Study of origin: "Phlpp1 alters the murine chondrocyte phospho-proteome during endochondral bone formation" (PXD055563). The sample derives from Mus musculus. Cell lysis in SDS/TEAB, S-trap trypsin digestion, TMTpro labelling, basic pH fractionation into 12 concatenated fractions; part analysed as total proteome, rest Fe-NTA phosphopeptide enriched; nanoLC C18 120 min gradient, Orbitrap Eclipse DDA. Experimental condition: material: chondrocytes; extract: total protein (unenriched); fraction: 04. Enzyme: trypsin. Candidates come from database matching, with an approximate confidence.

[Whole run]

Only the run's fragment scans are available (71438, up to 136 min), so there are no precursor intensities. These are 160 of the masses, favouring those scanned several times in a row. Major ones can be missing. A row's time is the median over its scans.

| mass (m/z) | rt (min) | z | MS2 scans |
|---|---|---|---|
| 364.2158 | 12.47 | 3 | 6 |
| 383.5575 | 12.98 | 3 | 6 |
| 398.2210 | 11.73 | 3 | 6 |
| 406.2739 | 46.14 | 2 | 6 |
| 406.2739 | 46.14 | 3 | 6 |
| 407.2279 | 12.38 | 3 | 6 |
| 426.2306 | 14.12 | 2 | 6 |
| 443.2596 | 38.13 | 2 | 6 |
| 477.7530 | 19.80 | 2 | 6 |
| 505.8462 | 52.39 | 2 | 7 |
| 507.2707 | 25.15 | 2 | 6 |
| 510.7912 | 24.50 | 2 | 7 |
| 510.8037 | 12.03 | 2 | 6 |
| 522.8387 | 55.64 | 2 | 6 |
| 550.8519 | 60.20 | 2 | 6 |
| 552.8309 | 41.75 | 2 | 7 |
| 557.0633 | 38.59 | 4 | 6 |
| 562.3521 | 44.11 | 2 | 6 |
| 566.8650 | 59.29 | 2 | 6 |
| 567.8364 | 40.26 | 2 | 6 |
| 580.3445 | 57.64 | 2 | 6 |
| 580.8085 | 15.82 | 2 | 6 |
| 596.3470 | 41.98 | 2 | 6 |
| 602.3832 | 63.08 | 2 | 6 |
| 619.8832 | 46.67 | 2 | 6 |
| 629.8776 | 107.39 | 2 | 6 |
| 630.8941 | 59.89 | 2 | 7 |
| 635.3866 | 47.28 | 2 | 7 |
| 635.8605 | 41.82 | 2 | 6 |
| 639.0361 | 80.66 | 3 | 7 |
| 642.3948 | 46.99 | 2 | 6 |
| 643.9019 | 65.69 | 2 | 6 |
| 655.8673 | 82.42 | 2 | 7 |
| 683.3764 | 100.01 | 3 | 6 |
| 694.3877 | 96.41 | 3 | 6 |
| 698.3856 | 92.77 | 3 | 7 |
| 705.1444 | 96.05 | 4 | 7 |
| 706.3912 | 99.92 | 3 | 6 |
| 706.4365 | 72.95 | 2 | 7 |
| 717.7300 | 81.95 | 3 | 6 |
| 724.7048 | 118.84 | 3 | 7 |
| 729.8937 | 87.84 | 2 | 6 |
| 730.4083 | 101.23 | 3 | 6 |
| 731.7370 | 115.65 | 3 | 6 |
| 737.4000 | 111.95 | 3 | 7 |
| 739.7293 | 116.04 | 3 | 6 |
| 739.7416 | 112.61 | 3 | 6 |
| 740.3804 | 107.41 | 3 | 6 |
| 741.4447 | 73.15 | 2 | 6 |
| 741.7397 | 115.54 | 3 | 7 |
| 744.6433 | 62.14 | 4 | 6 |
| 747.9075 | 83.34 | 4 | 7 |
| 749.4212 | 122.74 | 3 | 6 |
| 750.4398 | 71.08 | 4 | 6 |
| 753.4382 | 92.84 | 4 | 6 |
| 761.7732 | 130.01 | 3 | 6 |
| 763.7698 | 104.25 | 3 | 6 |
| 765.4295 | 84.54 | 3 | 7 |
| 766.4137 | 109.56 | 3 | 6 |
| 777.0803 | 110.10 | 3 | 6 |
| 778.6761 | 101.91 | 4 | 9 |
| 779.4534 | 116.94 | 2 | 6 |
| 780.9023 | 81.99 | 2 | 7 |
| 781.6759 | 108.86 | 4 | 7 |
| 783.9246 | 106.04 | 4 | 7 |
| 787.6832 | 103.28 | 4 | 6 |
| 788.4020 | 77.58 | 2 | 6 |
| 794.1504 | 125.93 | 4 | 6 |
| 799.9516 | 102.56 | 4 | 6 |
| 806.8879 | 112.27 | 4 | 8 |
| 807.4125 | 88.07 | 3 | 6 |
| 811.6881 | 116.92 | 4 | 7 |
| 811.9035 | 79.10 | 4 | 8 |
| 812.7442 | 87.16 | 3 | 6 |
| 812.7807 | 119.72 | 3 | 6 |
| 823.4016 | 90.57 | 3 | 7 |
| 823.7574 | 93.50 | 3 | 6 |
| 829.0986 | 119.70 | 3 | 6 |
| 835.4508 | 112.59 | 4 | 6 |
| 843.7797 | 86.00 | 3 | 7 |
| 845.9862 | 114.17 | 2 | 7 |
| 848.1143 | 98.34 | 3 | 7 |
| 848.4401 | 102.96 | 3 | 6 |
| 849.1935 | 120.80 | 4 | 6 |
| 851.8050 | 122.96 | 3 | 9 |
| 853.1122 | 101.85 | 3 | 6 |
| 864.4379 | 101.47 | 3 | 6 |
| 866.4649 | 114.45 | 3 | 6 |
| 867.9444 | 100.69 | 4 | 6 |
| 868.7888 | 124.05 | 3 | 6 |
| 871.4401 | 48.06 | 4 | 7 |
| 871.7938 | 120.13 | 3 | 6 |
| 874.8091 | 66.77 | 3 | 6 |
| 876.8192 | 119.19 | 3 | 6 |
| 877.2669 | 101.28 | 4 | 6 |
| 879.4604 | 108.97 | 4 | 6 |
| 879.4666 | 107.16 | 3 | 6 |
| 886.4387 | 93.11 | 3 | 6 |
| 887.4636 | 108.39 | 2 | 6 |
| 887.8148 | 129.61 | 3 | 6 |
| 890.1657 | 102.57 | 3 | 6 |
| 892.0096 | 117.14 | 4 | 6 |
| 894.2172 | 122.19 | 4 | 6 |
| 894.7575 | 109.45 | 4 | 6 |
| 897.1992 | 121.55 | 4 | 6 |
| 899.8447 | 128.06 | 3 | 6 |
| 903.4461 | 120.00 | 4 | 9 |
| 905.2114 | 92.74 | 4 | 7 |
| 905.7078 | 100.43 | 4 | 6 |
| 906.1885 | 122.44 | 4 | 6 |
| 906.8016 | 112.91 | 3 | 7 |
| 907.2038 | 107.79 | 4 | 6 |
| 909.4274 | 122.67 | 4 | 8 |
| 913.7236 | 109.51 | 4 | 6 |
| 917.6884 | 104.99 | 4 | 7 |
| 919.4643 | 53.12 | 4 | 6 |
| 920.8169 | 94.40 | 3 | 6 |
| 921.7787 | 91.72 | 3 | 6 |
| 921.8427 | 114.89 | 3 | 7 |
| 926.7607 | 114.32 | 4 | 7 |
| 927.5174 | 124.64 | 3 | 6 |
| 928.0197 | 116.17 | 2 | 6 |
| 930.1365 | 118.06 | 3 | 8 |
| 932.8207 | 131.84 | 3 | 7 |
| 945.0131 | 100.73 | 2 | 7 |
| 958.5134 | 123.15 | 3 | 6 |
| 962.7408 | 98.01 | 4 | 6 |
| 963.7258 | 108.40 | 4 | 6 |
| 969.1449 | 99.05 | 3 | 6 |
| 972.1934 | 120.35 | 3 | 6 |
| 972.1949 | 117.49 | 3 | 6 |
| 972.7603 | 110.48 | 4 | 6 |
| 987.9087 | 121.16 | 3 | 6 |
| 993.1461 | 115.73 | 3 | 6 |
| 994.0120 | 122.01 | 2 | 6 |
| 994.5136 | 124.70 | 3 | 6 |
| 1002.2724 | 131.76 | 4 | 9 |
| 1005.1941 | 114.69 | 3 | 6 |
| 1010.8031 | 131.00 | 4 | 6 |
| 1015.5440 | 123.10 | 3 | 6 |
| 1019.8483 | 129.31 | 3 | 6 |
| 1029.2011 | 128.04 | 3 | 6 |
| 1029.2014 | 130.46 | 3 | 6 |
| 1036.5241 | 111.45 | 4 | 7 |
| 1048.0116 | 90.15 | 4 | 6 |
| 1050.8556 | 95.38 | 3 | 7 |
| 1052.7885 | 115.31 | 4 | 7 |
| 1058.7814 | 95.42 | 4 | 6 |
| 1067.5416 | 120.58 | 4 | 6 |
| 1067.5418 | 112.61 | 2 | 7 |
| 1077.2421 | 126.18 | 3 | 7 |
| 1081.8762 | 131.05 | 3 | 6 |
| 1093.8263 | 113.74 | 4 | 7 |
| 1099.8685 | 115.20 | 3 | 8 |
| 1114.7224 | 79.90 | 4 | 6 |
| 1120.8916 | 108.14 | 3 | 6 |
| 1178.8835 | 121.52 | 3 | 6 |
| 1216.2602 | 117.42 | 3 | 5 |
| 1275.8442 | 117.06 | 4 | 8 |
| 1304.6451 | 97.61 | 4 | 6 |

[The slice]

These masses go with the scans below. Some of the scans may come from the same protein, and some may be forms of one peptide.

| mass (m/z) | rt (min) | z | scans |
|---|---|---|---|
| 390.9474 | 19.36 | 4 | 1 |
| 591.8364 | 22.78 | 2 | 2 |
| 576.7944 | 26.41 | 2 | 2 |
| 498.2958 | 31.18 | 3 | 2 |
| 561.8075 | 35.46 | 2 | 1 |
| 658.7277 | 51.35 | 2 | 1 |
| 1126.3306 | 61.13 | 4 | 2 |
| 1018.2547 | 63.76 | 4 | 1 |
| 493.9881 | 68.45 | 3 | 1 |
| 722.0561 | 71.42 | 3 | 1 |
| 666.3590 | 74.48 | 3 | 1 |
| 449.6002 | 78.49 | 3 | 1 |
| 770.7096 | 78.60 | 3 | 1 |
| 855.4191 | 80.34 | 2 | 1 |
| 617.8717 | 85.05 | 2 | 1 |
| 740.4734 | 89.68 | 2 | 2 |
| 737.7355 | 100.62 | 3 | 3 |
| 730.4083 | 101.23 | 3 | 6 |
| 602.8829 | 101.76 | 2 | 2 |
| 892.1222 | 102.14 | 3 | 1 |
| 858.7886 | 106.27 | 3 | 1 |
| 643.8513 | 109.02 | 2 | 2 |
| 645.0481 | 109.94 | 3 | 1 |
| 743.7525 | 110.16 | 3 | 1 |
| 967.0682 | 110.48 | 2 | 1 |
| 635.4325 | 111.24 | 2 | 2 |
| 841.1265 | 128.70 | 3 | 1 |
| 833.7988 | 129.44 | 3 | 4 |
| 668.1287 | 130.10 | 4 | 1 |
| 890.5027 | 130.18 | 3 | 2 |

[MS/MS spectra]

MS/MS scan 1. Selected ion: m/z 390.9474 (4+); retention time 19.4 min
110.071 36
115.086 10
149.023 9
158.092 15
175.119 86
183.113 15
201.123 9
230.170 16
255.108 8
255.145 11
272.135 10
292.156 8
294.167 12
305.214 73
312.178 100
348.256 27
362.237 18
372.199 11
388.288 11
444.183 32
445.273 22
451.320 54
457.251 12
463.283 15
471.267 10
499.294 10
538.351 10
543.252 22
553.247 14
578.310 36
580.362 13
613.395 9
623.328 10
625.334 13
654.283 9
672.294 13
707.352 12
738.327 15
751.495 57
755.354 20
Possible identities: {"[+304.2071]-ASDEVGDRDHR": "confident, 99%"}
Matched peaks: 312.178 = y2 | 175.119 = y1 | 305.214 = intact tag | 110.071 = imm(H) | 578.310 = b3 | 444.183 = internal-GDRD | 348.256 = a1 | 445.273 = b2-18 | 755.354 = y6 | 463.283 = b2 | 158.092 = y1-17 | 738.327 = y6-17 | 707.352 = b4 | 294.167 = y2-18 | 272.135 = internal-DR | 292.156 = y4^2

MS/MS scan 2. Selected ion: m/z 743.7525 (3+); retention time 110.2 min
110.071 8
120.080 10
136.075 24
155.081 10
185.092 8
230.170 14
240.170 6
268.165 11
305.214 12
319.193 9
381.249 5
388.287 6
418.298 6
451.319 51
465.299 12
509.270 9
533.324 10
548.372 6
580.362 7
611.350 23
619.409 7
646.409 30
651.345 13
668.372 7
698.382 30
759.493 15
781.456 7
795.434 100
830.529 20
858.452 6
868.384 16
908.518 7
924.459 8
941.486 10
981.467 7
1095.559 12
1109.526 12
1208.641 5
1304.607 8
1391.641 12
Possible identities: {"LGNAGIAALC[+57.0215]PGLLLPSC[+57.0215]K[+304.2071]": "confident, 99%"}
Matched peaks: 795.434 = y4 | 451.319 = y1 | 698.382 = y3 | 611.350 = y2 | 651.345 = b8-17 | 305.214 = intact tag | 1095.559 = b12 | 268.165 = internal-PGL | 155.081 = internal-PG | 941.486 = b10 | 509.270 = b6-17 | 185.092 = internal-PS | 924.459 = b10-17 | 908.518 = y5 | 781.456 = b9 | 668.372 = b8 | 381.249 = internal-PGLL | 1208.641 = b13

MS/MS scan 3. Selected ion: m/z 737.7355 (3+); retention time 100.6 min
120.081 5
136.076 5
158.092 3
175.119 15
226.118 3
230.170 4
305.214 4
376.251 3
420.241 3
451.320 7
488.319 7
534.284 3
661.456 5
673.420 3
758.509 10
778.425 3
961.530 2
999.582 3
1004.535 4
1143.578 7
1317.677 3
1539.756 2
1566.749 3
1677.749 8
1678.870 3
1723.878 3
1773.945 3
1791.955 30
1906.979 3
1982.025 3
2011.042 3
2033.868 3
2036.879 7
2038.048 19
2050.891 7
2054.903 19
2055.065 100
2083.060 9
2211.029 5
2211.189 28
Possible identities: {"[+304.2071]-DISSAVQANPALTELSLR plus a sodium ion in place of a proton (+21.982 Da), site not determined": "tentative, 40%"}
Matched peaks: 1791.955 = y17 | 2211.189 = prec | 175.119 = y1 | 488.319 = y4 | 1004.535 = y9-17 | 305.214 = intact tag | 1773.945 = y17-18 | 778.425 = b5 | 1723.878 = b14 | 158.092 = y1-17 | 1678.870 = y16 | 420.241 = b1 | 1317.677 = y12-17 | 1906.979 = b16-17

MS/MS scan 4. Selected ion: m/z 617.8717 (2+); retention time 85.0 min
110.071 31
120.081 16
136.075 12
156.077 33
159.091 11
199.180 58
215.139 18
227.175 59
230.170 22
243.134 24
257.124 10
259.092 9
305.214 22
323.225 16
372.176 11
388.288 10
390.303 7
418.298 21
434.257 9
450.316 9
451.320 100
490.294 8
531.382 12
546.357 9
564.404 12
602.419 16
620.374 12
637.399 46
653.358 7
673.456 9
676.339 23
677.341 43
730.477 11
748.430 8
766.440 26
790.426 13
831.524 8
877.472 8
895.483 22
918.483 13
Possible identities: {"ILIEEWK[+304.2071]": "confident, 99%"}
Matched peaks: 451.320 = y1 | 227.175 = b2 | 199.180 = a2 | 637.399 = y2 | 766.440 = y3 | 243.134 = internal-IE | 305.214 = intact tag | 895.483 = y4 | 215.139 = internal-IE-28 | 620.374 = y2-17 | 159.091 = imm(W) | 372.176 = internal-IEE | 259.092 = internal-EE | 877.472 = y4-18 | 748.430 = y3-18

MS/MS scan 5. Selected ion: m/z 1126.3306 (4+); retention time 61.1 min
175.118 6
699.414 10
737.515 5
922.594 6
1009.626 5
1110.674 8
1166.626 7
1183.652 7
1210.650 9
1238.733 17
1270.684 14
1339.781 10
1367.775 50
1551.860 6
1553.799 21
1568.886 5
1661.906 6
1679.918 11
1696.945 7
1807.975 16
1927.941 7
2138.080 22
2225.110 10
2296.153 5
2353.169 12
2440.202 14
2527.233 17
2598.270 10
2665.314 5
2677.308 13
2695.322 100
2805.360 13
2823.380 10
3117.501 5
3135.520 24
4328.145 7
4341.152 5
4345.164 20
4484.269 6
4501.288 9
Possible identities: {"[+304.2071]-K[+304.2071]ANSTQEPSQQPASSGASPLSASEGPESPGSSRPSVAGLR": "confident, 99%"}
Matched peaks: 2695.322 = y29 | 1367.775 = b7 | 3135.520 = y33 | 2138.080 = y22 | 1553.799 = y16 | 2527.233 = y27 | 1238.733 = b6 | 1807.975 = b11 | 2440.202 = y26 | 1270.684 = y13 | 2677.308 = y29-18 | 2805.360 = y30-18 | 2353.169 = y25 | 1679.918 = b10 | 699.414 = y7 | 2598.270 = y28 | 2225.110 = y23 | 2823.380 = y30 | 1339.781 = a7 | 1110.674 = b5 | 1183.652 = y12 | 4328.145 = b39 | 1166.626 = y12-17 | 1927.941 = y20 | 175.118 = y1 | 922.594 = b3 | 1551.860 = b9 | 1661.906 = b10-18 | 737.515 = b1 | 1009.626 = b4 | 3117.501 = y33-18 | 2296.153 = y24

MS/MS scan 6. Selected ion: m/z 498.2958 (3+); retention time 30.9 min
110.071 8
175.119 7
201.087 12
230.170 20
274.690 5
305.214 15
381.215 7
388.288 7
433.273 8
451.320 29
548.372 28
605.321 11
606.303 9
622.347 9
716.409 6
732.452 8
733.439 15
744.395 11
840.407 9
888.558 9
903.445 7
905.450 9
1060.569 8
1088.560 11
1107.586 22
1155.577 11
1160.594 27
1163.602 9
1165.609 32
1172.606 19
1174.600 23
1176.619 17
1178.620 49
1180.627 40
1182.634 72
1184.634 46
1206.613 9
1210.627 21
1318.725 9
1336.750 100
Possible identities: {"[+304.2071]-GAGDRPSPK[+304.2071]": "fairly confident, 90%"}
Matched peaks: 451.320 = y1 | 548.372 = y2 | 305.214 = intact tag | 605.321 = b4 | 744.395 = b5-17 | 888.558 = y5 | 433.273 = b2 | 732.452 = y4 | 381.215 = b5^2 | 274.690 = y2^2

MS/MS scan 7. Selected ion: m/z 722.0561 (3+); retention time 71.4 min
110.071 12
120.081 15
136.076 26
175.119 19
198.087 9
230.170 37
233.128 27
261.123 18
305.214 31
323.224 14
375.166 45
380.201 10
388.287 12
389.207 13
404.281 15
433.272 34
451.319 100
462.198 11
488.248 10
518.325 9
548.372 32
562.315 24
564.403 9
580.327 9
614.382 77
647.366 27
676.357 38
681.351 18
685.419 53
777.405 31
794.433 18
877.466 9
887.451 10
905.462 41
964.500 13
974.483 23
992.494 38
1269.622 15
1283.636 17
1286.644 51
Possible identities: {"[+304.2071]-QENTQSPYNLAYK[+304.2071]": "confident, 99%"}
Matched peaks: 451.319 = y1 | 614.382 = y2 | 685.419 = y3 | 375.166 = internal-PYN | 905.462 = b5 | 992.494 = b6 | 676.357 = b3 | 433.272 = b1 | 305.214 = intact tag | 777.405 = b4 | 233.128 = internal-PY-28 | 136.076 = imm(Y) | 562.315 = b2 | 974.483 = b6-18 | 261.123 = internal-PY | 964.500 = a6 | 462.198 = internal-SPYN | 488.248 = internal-PYNL | 887.451 = b5-18 | 877.466 = a5

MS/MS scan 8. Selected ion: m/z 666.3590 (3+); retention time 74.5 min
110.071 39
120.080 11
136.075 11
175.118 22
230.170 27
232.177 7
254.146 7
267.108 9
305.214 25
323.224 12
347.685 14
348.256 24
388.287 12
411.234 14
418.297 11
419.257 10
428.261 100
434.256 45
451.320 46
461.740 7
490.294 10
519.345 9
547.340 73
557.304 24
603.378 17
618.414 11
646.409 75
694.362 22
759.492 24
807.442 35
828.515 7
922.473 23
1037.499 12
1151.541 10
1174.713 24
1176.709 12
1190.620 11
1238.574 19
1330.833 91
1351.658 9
Possible identities: {"[+304.2071]-ELVLSNN[+0.9840]DLHEPGVR": "confident, 98%"}
Matched peaks: 428.261 = y4 | 646.409 = b3 | 547.340 = b2 | 434.256 = b1 | 110.071 = imm(H) | 807.442 = y7 | 305.214 = intact tag | 759.492 = b4 | 557.304 = y5 | 922.473 = y8 | 694.362 = y6 | 175.118 = y1 | 1238.574 = y11 | 347.685 = y6^2 | 411.234 = y4-17 | 1037.499 = y9 | 618.414 = a3 | 1190.620 = b8 | 1151.541 = y10 | 267.108 = internal-HE | 519.345 = a2 | 1351.658 = y12 | 461.740 = y8^2 | 828.515 = b5-18

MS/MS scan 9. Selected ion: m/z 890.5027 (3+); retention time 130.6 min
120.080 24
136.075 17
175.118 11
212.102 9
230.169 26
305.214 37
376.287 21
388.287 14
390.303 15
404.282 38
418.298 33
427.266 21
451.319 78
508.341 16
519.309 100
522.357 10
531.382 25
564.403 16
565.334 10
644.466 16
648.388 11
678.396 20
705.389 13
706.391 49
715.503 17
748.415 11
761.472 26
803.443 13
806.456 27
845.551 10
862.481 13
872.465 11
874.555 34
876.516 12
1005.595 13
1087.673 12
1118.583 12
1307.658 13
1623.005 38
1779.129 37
Possible identities: {"[+304.2071]-EITLLMQTLNTLSTPEEK[+304.2071]": "fairly confident, 85%"}
Matched peaks: 451.319 = y1 | 305.214 = intact tag | 874.555 = b5 | 806.456 = y4 | 761.472 = b4 | 1005.595 = b6 | 648.388 = b3

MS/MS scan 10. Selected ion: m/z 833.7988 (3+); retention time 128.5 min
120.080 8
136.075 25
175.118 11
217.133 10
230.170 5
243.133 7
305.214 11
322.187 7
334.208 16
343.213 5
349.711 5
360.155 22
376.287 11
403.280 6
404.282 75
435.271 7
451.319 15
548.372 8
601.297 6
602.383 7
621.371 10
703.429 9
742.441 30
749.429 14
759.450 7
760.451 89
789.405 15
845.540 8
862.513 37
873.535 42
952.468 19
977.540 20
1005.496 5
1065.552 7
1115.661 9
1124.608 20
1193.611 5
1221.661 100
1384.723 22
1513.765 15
Possible identities: {"[+304.2071]-VPTTGIIEYPFDLQSVIFR": "confident, 99%"}
Matched peaks: 1221.661 = y10 | 760.451 = b5 | 404.282 = b1 | 873.535 = b6 | 862.513 = y7 | 742.441 = b5-18 | 136.075 = imm(Y) | 360.155 = internal-PFD | 1384.723 = y11 | 1124.608 = y9 | 977.540 = y8 | 1513.765 = y12 | 749.429 = y6 | 376.287 = a1 | 305.214 = intact tag | 175.118 = y1 | 621.371 = y5 | 703.429 = b4 | 1115.661 = b8 | 845.540 = a6 | 120.080 = imm(F) | 602.383 = b3 | 243.133 = internal-IE | 322.187 = y2 | 435.271 = y3 | 601.297 = internal-PFDLQ

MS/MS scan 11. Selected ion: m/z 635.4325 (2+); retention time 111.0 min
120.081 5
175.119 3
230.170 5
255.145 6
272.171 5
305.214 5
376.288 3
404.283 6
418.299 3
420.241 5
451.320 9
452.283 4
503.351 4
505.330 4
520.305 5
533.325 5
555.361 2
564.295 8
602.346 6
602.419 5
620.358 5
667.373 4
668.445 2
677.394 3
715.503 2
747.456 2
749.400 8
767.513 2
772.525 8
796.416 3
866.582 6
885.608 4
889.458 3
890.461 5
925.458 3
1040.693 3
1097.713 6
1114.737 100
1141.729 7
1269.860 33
Possible identities: {"[+304.2071]-VVVLGLLPR": "confident, 99%"}
Matched peaks: 1269.860 = prec | 772.525 = b5 | 404.283 = b1 | 255.145 = y2-17 | 866.582 = y8 | 602.419 = b3 | 272.171 = y2 | 305.214 = intact tag | 885.608 = b6 | 503.351 = b2 | 376.288 = a1 | 175.119 = y1 | 767.513 = y7 | 715.503 = b4 | 668.445 = y6 | 555.361 = y5

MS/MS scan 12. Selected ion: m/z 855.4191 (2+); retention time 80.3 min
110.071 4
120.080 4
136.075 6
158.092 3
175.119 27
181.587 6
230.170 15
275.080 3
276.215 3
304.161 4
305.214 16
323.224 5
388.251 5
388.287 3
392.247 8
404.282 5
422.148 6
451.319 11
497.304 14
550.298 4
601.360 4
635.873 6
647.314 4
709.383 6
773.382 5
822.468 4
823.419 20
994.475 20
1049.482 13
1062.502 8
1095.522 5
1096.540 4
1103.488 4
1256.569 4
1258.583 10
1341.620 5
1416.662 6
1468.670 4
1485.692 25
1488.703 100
Possible identities: {"[+304.2071]-M[+15.9949]YTGLC[+57.0215]NFVER": "confident, 99%"}
Matched peaks: 175.119 = y1 | 994.475 = y8 | 823.419 = prec-64^2 | 305.214 = intact tag | 1258.583 = y10 | 422.148 = internal-C[+57.0215]NF | 709.383 = b4-64 | 136.075 = imm(Y) | 1095.522 = y9 | 773.382 = b4 | 120.080 = imm(F) | 550.298 = y4 | 822.468 = b5-64 | 647.314 = y5-17 | 304.161 = y2 | 1096.540 = b7-64 | 158.092 = y1-17

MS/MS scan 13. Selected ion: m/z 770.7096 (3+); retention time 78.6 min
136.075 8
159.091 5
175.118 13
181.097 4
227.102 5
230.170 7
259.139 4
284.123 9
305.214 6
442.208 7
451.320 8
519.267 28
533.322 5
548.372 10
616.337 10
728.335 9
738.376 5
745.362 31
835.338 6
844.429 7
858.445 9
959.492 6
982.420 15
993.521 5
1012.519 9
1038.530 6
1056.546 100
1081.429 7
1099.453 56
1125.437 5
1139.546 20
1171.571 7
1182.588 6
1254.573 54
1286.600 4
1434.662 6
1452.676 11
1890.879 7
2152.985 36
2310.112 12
Possible identities: {"[+304.2071]-DRGPMYDDPTLPEGWTR": "confident, 99%"}
Matched peaks: 1056.546 = y9 | 1254.573 = b8 | 745.362 = y6 | 519.267 = y4 | 1139.546 = b7 | 175.118 = y1 | 2310.112 = prec | 1452.676 = b10 | 616.337 = b3-17 | 284.123 = internal-PEG | 858.445 = y7 | 728.335 = y6-17 | 136.075 = imm(Y) | 1890.879 = y16 | 844.429 = b5-17 | 1171.571 = y10 | 1038.530 = y9-18 | 1434.662 = b10-18 | 959.492 = y8 | 305.214 = intact tag | 159.091 = imm(W) | 227.102 = internal-PE | 259.139 = y2-17 | 1286.600 = y11

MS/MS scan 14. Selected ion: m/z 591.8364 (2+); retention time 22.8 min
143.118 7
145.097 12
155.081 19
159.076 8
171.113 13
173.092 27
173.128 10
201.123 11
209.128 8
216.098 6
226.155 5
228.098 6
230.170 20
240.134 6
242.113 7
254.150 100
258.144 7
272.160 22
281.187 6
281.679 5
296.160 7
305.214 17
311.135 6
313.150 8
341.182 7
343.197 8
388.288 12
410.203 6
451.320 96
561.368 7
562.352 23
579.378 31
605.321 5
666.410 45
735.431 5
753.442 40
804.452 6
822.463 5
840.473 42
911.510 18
Possible identities: {"ATVASSSQK[+304.2071]": "confident, 99%"}
Matched peaks: 254.150 = b3-18 | 451.320 = y1 | 666.410 = y3 | 840.473 = y5 | 753.442 = y4 | 579.378 = y2 | 173.092 = b2 | 562.352 = y2-17 | 272.160 = b3 | 155.081 = b2-18 | 911.510 = y6 | 305.214 = intact tag | 171.113 = internal-VA | 145.097 = a2 | 201.123 = internal-TV | 173.128 = internal-TV-28 | 159.076 = internal-AS | 343.197 = b4 | 143.118 = internal-VA-28 | 258.144 = internal-VAS | 561.368 = y2-18 | 240.134 = internal-VAS-18 | 216.098 = internal-SQ | 822.463 = y5-18 | 735.431 = y4-18

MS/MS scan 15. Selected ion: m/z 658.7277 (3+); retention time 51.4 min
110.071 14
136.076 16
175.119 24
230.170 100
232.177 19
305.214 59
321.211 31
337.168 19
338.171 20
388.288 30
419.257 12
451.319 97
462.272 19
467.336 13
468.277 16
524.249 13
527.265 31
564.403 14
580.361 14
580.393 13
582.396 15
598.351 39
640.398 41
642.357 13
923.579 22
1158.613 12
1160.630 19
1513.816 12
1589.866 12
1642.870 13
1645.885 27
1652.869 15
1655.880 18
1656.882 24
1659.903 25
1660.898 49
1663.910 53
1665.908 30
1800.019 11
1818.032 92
Possible identities: {"[+304.2071]-K[+304.2071]GELTQEEK[+304.2071]": "fairly confident, 90%"}
Matched peaks: 451.319 = y1 | 305.214 = intact tag | 923.579 = b3 | 580.361 = y2

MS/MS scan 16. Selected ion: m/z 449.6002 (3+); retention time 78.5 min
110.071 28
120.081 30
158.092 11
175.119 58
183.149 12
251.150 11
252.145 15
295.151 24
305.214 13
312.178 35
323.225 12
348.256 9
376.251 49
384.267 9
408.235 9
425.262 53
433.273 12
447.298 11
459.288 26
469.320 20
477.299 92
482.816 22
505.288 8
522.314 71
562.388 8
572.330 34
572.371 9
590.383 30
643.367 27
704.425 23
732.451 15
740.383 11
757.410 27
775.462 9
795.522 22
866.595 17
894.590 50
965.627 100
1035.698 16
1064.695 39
Possible identities: {"[+304.2071]-ATLNAFLHR": "confident, 99%"}
Matched peaks: 477.299 = b2 | 175.119 = y1 | 425.262 = y3 | 376.251 = b1 | 312.178 = y2 | 572.330 = y4 | 590.383 = b3 | 120.081 = imm(F) | 110.071 = imm(H) | 643.367 = y5 | 757.410 = y6 | 459.288 = b2-18 | 295.151 = y2-17 | 704.425 = b4 | 305.214 = intact tag | 251.150 = internal-LH | 740.383 = y6-17 | 158.092 = y1-17 | 572.371 = b3-18 | 348.256 = a1 | 775.462 = b5 | 408.235 = y3-17 | 562.388 = a3

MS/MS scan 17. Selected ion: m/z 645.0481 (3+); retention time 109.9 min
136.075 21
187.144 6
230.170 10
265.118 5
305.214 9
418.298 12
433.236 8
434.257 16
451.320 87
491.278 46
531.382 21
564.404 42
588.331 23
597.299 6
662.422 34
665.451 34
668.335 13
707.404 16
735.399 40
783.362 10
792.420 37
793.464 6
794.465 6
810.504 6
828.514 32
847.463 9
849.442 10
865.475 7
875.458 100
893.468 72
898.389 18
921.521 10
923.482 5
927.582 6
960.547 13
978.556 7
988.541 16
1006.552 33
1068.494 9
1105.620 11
Possible identities: {"[+304.2071]-EGPFGTLVYTIK[+304.2071]": "confident, 99%"}
Matched peaks: 875.458 = b6-18 | 451.320 = y1 | 893.468 = b6 | 491.278 = b2 | 564.404 = y2 | 735.399 = b4 | 792.420 = b5 | 665.451 = y3 | 1006.552 = b7 | 828.514 = y4 | 588.331 = b3 | 136.075 = imm(Y) | 707.404 = a4 | 988.541 = b7-18 | 434.257 = b1 | 1105.620 = b8 | 305.214 = intact tag | 865.475 = a6 | 978.556 = a7 | 927.582 = y5 | 810.504 = y4-18 | 265.118 = internal-YT

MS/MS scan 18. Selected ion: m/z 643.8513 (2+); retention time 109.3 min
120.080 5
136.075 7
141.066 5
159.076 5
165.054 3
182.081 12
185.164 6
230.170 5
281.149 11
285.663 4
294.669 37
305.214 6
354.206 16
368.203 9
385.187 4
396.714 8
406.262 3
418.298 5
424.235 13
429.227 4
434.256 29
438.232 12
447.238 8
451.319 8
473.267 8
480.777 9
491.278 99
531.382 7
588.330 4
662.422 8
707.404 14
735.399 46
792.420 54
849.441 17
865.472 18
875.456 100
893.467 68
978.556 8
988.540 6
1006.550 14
Relative to scan 17, this peptide measures about 646.43 Da lighter. Shared peaks include scan 17's b1, b2, b3, b4, b5, b6 and b7. Shifted by that mass: that scan's y4 to 182.081 (y1 here), y5 to 281.149 (y2 here).
Possible identities: {"[+304.2071]-EGPFGTLVY": "confident, 99%"}
Matched peaks: 875.456 = b6-18 | 491.278 = b2 | 893.467 = b6 | 792.420 = b5 | 735.399 = b4 | 434.256 = b1 | 865.472 = a6 | 1006.550 = b7 | 707.404 = a4 | 182.081 = y1 | 281.149 = y2 | 473.267 = b2-18 | 978.556 = a7 | 136.075 = imm(Y) | 988.540 = b7-18 | 305.214 = intact tag | 141.066 = internal-GT-18 | 120.080 = imm(F) | 159.076 = internal-GT | 588.330 = b3 | 406.262 = a1

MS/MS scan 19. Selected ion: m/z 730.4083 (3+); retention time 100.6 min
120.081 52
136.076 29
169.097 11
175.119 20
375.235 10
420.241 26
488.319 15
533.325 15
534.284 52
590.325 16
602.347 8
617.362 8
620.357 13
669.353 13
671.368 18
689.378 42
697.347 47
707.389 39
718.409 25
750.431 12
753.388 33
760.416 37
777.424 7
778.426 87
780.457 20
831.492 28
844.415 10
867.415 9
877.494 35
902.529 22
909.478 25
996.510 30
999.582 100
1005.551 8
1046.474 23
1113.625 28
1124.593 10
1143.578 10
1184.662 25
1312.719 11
Possible identities: {"[+304.2071]-DISSAVQANPALTELSLR": "confident, 99%"}
Matched peaks: 999.582 = y9 | 778.426 = b5 | 689.378 = b4-18 | 707.389 = b4 | 760.416 = b5-18 | 877.494 = b6 | 1113.625 = y10 | 831.492 = y7 | 420.241 = b1 | 718.409 = y6 | 1184.662 = y11 | 902.529 = y8 | 175.119 = y1 | 533.325 = b2 | 488.319 = y4 | 620.357 = b3 | 750.431 = a5 | 169.097 = internal-PA | 1312.719 = y12 | 375.235 = y3 | 602.347 = b3-18 | 1005.551 = b7 | 617.362 = y5

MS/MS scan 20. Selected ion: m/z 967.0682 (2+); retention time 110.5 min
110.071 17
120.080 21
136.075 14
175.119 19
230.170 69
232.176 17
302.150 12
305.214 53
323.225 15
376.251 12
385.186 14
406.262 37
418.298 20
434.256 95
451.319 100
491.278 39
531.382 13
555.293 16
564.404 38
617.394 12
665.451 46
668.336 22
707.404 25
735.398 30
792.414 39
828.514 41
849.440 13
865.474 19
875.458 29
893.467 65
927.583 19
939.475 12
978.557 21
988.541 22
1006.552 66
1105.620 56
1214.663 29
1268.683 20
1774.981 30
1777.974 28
The same neutral mass as scan 17, at another charge. Shared peaks include scan 17's b6, b7, b8, y1, y2, y3, y4 and y5.
Possible identities: {"[+304.2071]-EGPFGTLVYTIK[+304.2071]": "confident, 99%"}
Matched peaks: 451.319 = y1 | 434.256 = b1 | 1006.552 = b7 | 893.467 = b6 | 1105.620 = b8 | 305.214 = intact tag | 665.451 = y3 | 828.514 = y4 | 792.414 = b5 | 491.278 = b2 | 564.404 = y2 | 406.262 = a1 | 735.398 = b4 | 875.458 = b6-18 | 707.404 = a4 | 988.541 = b7-18 | 120.080 = imm(F) | 978.557 = a7 | 1268.683 = b9 | 927.583 = y5 | 865.474 = a6 | 136.075 = imm(Y) | 302.150 = internal-GPF

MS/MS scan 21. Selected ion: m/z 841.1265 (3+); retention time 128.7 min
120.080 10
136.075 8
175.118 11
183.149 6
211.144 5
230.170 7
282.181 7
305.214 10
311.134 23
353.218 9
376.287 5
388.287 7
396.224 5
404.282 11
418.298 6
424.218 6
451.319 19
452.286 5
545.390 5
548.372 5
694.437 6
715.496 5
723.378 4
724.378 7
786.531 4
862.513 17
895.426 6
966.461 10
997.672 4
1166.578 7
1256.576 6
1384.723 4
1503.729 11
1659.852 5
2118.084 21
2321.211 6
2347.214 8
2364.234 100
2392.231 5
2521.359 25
Possible identities: {"[+304.2071]-VPTTGIIEYPFDLQSVIFR + a sodium ion in place of a proton (+21.982 Da) (site open)": "tentative, 40%"}
Matched peaks: 2521.359 = prec | 2118.084 = y18 | 862.513 = y7 | 404.282 = b1 | 175.118 = y1 | 305.214 = intact tag | 120.080 = imm(F) | 136.075 = imm(Y) | 1659.852 = b12 | 376.287 = a1 | 1384.723 = y11

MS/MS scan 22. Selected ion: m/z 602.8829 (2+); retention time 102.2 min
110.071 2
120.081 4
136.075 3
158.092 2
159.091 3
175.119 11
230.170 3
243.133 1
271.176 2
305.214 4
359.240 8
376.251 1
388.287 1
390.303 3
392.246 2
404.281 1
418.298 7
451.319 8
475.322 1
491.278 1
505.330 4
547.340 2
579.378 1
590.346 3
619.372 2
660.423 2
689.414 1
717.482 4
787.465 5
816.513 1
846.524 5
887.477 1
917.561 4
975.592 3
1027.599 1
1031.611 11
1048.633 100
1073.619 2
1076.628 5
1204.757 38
Possible identities: {"[+304.2071]-ISVLEALR": "confident, 99%"}
Matched peaks: 1204.757 = prec | 175.119 = y1 | 359.240 = y3 | 418.298 = b1 | 846.524 = b5 | 787.465 = y7 | 717.482 = b4 | 917.561 = b6 | 305.214 = intact tag | 505.330 = b2 | 390.303 = a1 | 271.176 = y2-17 | 158.092 = y1-17

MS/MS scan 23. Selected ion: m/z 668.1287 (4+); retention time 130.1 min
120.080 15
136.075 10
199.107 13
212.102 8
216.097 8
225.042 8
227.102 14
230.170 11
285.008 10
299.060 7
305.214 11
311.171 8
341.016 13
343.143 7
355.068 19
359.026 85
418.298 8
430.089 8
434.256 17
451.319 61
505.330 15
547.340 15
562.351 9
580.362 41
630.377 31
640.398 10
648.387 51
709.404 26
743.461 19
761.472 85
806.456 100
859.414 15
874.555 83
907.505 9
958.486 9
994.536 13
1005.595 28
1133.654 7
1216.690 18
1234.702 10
The same neutral mass as scan 9, in a different charge state. Shared peaks include scan 9's b3, b4, b5, b6, y1 and y4.
Possible identities: {"[+304.2071]-EITLLMQTLNTLSTPEEK[+304.2071]": "confident, 99%"}
Matched peaks: 806.456 = y4 | 761.472 = b4 | 874.555 = b5 | 451.319 = y1 | 648.387 = b3 | 580.362 = y2 | 630.377 = b3-18 | 1005.595 = b6 | 709.404 = y3 | 743.461 = b4-18 | 1216.690 = b8-18 | 434.256 = b1 | 547.340 = b2 | 227.102 = internal-PE | 994.536 = y6 | 199.107 = internal-TP | 305.214 = intact tag | 1234.702 = b8 | 907.505 = y5 | 562.351 = y2-18 | 216.097 = internal-NT | 1133.654 = b7

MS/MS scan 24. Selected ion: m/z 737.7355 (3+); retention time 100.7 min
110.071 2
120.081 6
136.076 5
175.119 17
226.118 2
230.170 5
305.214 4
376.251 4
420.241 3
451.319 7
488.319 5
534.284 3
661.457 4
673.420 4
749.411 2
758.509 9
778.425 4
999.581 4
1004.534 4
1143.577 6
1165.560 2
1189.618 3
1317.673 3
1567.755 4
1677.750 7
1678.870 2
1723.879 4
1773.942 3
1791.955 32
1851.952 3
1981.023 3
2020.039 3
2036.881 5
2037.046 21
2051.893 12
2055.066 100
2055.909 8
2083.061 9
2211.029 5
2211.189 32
Possible identities: {"[+304.2071]-DISSAVQANPALTELSLR plus a sodium ion in place of a proton (+21.982 Da), site not determined": "tentative, 40%"}
Matched peaks: 1791.955 = y17 | 2211.189 = prec | 175.119 = y1 | 488.319 = y4 | 1004.534 = y9-17 | 305.214 = intact tag | 778.425 = b5 | 1723.879 = b14 | 1773.942 = y17-18 | 2020.039 = b17-17 | 420.241 = b1 | 1189.618 = y11-17 | 1317.673 = y12-17 | 1678.870 = y16

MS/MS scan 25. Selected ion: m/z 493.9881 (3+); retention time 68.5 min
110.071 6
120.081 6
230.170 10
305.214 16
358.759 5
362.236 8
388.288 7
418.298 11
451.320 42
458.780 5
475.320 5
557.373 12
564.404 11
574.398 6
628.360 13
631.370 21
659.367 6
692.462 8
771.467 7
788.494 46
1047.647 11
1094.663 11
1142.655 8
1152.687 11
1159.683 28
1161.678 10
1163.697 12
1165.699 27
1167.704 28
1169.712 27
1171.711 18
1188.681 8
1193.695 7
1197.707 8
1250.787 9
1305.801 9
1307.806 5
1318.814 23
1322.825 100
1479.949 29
Possible identities: {"[+304.2071]-LRVDQLK[+304.2071]": "fairly confident, 85%"}
Matched peaks: 788.494 = b4 | 451.320 = y1 | 1479.949 = prec | 305.214 = intact tag | 557.373 = b2-17 | 564.404 = y2 | 418.298 = b1 | 692.462 = y3 | 771.467 = b4-17 | 574.398 = b2 | 458.780 = b5^2

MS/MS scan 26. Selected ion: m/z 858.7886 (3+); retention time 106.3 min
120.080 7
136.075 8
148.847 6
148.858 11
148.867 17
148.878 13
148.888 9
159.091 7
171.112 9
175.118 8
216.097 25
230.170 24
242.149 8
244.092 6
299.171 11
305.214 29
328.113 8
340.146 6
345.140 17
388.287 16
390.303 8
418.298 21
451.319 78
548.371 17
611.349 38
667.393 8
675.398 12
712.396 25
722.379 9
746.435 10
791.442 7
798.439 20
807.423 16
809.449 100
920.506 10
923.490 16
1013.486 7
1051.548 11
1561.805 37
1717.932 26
Possible identities: {"TNELGDGGVGLVLQGLQNPTC[+57.0215]K[+304.2071]": "fairly confident, 90%"}
Matched peaks: 809.449 = y4 | 451.319 = y1 | 611.349 = y2 | 305.214 = intact tag | 216.097 = b2 | 712.396 = y3 | 345.140 = b3 | 923.490 = y5 | 299.171 = internal-LQG | 1051.548 = y6 | 171.112 = internal-LG | 328.113 = b3-17 | 242.149 = internal-LQ | 1013.486 = b11 | 791.442 = y4-18 | 244.092 = internal-NE

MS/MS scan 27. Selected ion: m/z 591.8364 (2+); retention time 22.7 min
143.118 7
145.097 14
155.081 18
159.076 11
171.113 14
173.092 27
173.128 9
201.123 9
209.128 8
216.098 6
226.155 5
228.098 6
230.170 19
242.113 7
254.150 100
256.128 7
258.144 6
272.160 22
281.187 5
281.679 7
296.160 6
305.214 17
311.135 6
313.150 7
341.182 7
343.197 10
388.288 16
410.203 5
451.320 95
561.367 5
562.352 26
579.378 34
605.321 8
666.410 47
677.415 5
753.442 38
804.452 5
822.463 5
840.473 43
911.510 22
The same precursor as scan 14 and at about the same time. Shared peaks include that scan's b3, b4, y1, y2, y3, y4, y5 and y6.
Possible identities: {"ATVASSSQK[+304.2071]": "confident, 99%"}
Matched peaks: 254.150 = b3-18 | 451.320 = y1 | 666.410 = y3 | 840.473 = y5 | 753.442 = y4 | 579.378 = y2 | 173.092 = b2 | 562.352 = y2-17 | 911.510 = y6 | 272.160 = b3 | 155.081 = b2-18 | 305.214 = intact tag | 171.113 = internal-VA | 145.097 = a2 | 159.076 = internal-AS | 343.197 = b4 | 201.123 = internal-TV | 173.128 = internal-TV-28 | 143.118 = internal-VA-28 | 258.144 = internal-VAS | 216.098 = internal-SQ | 561.367 = y2-18 | 822.463 = y5-18

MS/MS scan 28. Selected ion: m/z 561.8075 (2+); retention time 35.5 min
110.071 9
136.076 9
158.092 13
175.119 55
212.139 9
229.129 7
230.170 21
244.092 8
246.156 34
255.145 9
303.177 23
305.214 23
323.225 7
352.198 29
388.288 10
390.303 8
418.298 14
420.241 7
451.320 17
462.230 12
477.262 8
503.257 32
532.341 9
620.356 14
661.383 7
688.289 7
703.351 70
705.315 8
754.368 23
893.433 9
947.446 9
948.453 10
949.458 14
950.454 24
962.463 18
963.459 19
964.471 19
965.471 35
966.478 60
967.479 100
Possible identities: {"[+304.2071]-LNESEAR": "leaning, 75%"}
Matched peaks: 175.119 = y1 | 246.156 = y2 | 305.214 = intact tag | 418.298 = b1 | 158.092 = y1-17 | 462.230 = y4 | 532.341 = b2 | 390.303 = a1 | 705.315 = y6 | 661.383 = b3 | 688.289 = y6-17 | 229.129 = y2-17

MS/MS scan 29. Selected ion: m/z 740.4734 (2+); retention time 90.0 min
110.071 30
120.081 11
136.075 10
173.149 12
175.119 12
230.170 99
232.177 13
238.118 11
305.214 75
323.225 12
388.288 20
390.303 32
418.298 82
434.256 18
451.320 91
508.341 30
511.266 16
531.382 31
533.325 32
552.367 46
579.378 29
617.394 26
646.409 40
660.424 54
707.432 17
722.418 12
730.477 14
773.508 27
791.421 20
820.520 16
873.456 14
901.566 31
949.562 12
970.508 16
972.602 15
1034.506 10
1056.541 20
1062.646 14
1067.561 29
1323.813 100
Possible identities: {"[+304.2071]-LLELQAGK[+304.2071]": "confident, 99%"}
Matched peaks: 451.320 = y1 | 418.298 = b1 | 305.214 = intact tag | 660.424 = b3 | 390.303 = a1 | 901.566 = b5 | 531.382 = b2 | 508.341 = y2 | 579.378 = y3 | 773.508 = b4 | 707.432 = y4 | 820.520 = y5 | 972.602 = b6 | 1062.646 = y7 | 949.562 = y6

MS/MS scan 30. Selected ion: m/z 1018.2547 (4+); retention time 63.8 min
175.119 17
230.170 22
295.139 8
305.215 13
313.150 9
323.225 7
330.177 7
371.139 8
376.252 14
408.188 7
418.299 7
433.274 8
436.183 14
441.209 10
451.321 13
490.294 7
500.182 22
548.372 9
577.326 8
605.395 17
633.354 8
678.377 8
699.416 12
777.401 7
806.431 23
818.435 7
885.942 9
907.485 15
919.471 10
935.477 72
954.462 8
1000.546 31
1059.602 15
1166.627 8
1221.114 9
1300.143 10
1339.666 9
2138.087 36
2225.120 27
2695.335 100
Compared with scan 5, this peptide measures about 432.30 Da lighter. Recurring here: that scan's y1, y7, y22, y23 and y29. Moved by the same mass: that scan's b3 to 490.294 (b2 here), b4 to 577.326 (b3 here), b5 to 678.377 (b4 here), b6 to 806.431 (b5 here), b7 to 935.477 (b6 here).
Possible identities: {"[+304.2071]-ANSTQEPSQQPASSGASPLSASEGPESPGSSRPSVAGLR": "fairly confident, 90%"}
Matched peaks: 2695.335 = y29 | 935.477 = b6 | 2138.087 = y22 | 2225.120 = y23 | 806.431 = b5 | 175.119 = y1 | 907.485 = a6 | 376.252 = b1 | 305.215 = intact tag | 699.416 = y7 | 441.209 = internal-PSQQ | 313.150 = internal-PSQ | 1339.666 = y29-17^2 | 577.326 = b3 | 678.377 = b4 | 295.139 = internal-PSQ-18 | 1166.627 = y12-17 | 490.294 = b2 | 777.401 = y16^2

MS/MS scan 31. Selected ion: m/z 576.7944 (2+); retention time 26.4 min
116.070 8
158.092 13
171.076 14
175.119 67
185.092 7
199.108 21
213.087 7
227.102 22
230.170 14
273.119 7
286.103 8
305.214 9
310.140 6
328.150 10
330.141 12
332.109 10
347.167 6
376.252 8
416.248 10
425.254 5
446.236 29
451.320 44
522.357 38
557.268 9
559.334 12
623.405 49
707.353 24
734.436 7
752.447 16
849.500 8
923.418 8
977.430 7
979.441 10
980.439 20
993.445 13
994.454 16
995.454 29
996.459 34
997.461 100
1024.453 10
Compared with scan 1, this peptide measures about 408.19 Da lighter. Recurring here: scan 1's b4 and y1. Shifted by that mass: scan 1's y6 to 347.167 (y3 here).
Possible identities: {"[+304.2071]-ASDEVGDR": "confident, 99%"}
Matched peaks: 175.119 = y1 | 446.236 = y4 | 707.353 = b4 | 158.092 = y1-17 | 330.141 = y3-17 | 332.109 = internal-SDE | 305.214 = intact tag | 557.268 = y5-18 | 376.252 = b1 | 273.119 = y2-17 | 347.167 = y3

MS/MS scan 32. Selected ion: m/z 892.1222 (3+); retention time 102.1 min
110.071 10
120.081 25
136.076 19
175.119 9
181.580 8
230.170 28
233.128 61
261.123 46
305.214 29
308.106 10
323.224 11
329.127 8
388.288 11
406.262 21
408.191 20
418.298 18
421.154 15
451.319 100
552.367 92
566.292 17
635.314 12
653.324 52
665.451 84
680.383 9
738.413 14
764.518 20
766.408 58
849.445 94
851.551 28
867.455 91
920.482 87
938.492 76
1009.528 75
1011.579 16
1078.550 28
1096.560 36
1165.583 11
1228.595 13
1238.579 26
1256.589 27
Possible identities: {"[+304.2071]-TC[+57.0215]SLTAASC[+57.0215]PYFC[+57.0215]SVLTK[+304.2071]": "confident, 99%"}
Matched peaks: 451.319 = y1 | 849.445 = b5-18 | 552.367 = y2 | 867.455 = b5 | 920.482 = b6-18 | 665.451 = y3 | 938.492 = b6 | 1009.528 = b7 | 233.128 = internal-PY-28 | 766.408 = b4 | 653.324 = b3 | 261.123 = internal-PY | 1096.560 = b8 | 305.214 = intact tag | 851.551 = y5 | 1078.550 = b8-18 | 1256.589 = b9 | 1238.579 = b9-18 | 120.081 = imm(F) | 406.262 = b1 | 764.518 = y4 | 408.191 = internal-PYF | 136.076 = imm(Y) | 566.292 = b2 | 1011.579 = y6 | 421.154 = internal-C[+57.0215]PY | 738.413 = a4 | 1228.595 = a9 | 635.314 = b3-18 | 308.106 = internal-FC[+57.0215]

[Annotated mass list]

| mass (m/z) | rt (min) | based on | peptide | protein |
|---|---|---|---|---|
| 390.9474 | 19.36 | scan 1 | [+304.2071]-ASDEVGDRDHR | Txlna |
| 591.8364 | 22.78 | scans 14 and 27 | ATVASSSQK[+304.2071] | Septin9 |
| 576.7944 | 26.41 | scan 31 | [+304.2071]-ASDEVGDR | Txlna |
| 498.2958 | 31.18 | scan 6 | [+304.2071]-GAGDRPSPK[+304.2071] | Atad3a |
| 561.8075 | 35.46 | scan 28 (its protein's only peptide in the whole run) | [+304.2071]-LNESEAR (uncertain) | Sik2 (or a close relative), if the peptide is right (rests on one peptide) |
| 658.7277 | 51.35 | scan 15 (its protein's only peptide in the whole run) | [+304.2071]-K[+304.2071]GELTQEEK[+304.2071] | Ankmy2 (rests on one peptide) |
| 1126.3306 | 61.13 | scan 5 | [+304.2071]-K[+304.2071]ANSTQEPSQQPASSGASPLSASEGPESPGSSRPSVAGLR | Pdlim5 |
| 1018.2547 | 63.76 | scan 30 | [+304.2071]-ANSTQEPSQQPASSGASPLSASEGPESPGSSRPSVAGLR | Pdlim5 |
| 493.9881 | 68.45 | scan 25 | [+304.2071]-LRVDQLK[+304.2071] | - |
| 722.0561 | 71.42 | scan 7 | [+304.2071]-QENTQSPYNLAYK[+304.2071] | Atp6ap2 |
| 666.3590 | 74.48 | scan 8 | [+304.2071]-ELVLSNN[+0.9840]DLHEPGVR | Rnh1 |
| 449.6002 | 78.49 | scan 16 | [+304.2071]-ATLNAFLHR | Atad3a |
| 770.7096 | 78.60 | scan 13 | [+304.2071]-DRGPMYDDPTLPEGWTR | Mecp2 |
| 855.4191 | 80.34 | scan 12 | [+304.2071]-M[+15.9949]YTGLC[+57.0215]NFVER | Timp3 |
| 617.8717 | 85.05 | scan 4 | ILIEEWK[+304.2071] | Prkcsh |
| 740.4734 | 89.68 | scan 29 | [+304.2071]-LLELQAGK[+304.2071] | Prkcsh |
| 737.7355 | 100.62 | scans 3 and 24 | [+304.2071]-DISSAVQANPALTELSLR with a sodium ion in place of a proton (+21.982 Da); the site is not settled (only a guess) | Rnh1, if the peptide is right |
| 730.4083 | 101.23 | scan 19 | [+304.2071]-DISSAVQANPALTELSLR | Rnh1 |
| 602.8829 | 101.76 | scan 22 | [+304.2071]-ISVLEALR | Atad3a |
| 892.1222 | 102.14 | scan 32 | [+304.2071]-TC[+57.0215]SLTAASC[+57.0215]PYFC[+57.0215]SVLTK[+304.2071] | Rnh1 |
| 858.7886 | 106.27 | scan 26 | TNELGDGGVGLVLQGLQNPTC[+57.0215]K[+304.2071] | Rnh1 |
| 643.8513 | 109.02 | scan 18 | [+304.2071]-EGPFGTLVY | Timp3 |
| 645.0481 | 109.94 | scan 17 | [+304.2071]-EGPFGTLVYTIK[+304.2071] | Timp3 |
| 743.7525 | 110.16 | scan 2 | LGNAGIAALC[+57.0215]PGLLLPSC[+57.0215]K[+304.2071] | Rnh1 |
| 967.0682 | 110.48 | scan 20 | [+304.2071]-EGPFGTLVYTIK[+304.2071] | Timp3 |
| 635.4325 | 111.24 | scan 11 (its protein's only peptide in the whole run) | [+304.2071]-VVVLGLLPR | Pafah1b3 (rests on one peptide) |
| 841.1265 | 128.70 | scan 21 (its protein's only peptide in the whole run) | [+304.2071]-VPTTGIIEYPFDLQSVIFR with a sodium ion in place of a proton (+21.982 Da); the site is not settled (only a guess) | Gnaq, if the peptide is right (rests on one peptide) |
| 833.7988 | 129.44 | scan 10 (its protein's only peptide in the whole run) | [+304.2071]-VPTTGIIEYPFDLQSVIFR | Gnaq (rests on one peptide) |
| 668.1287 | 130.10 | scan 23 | [+304.2071]-EITLLMQTLNTLSTPEEK[+304.2071] | Txlna |
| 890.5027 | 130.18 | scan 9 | [+304.2071]-EITLLMQTLNTLSTPEEK[+304.2071] | Txlna |

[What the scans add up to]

- Scans 1, 9, 23 and 31: 3 peptides of Alpha-taxilin (Txlna, Q6PAM1). These scans cover residues 147-157 and 171-188 of its 554 residues.
- Scans 2, 8, 19, 26 and 32: 5 peptides of Ribonuclease inhibitor (Rnh1, Q91VI7). These scans cover residues 42-81, 169-183, 234-252 and 317-334 of its 456 residues. Scans 3 and 24 may belong here too.
- Scans 4 and 29: 2 peptides of Glucosidase 2 subunit beta (Prkcsh, O08795). These scans cover residues 143-149 and 159-166 of its 521 residues.
- Scans 5 and 30: 2 peptides of PDZ and LIM domain protein 5 (Pdlim5, Q8CI51). These scans cover residues 305-344 of its 591 residues.
- Scans 6, 16 and 22: 3 peptides of ATPase family AAA domain-containing protein 3A (Atad3a, Q925I1). These scans cover residues 35-43, 290-297 and 430-438 of its 591 residues.
- Scans 12, 17, 18 and 20: 3 peptides of Metalloproteinase inhibitor 3 (Timp3, P39876). These scans cover residues 54-65 and 113-123 of its 211 residues.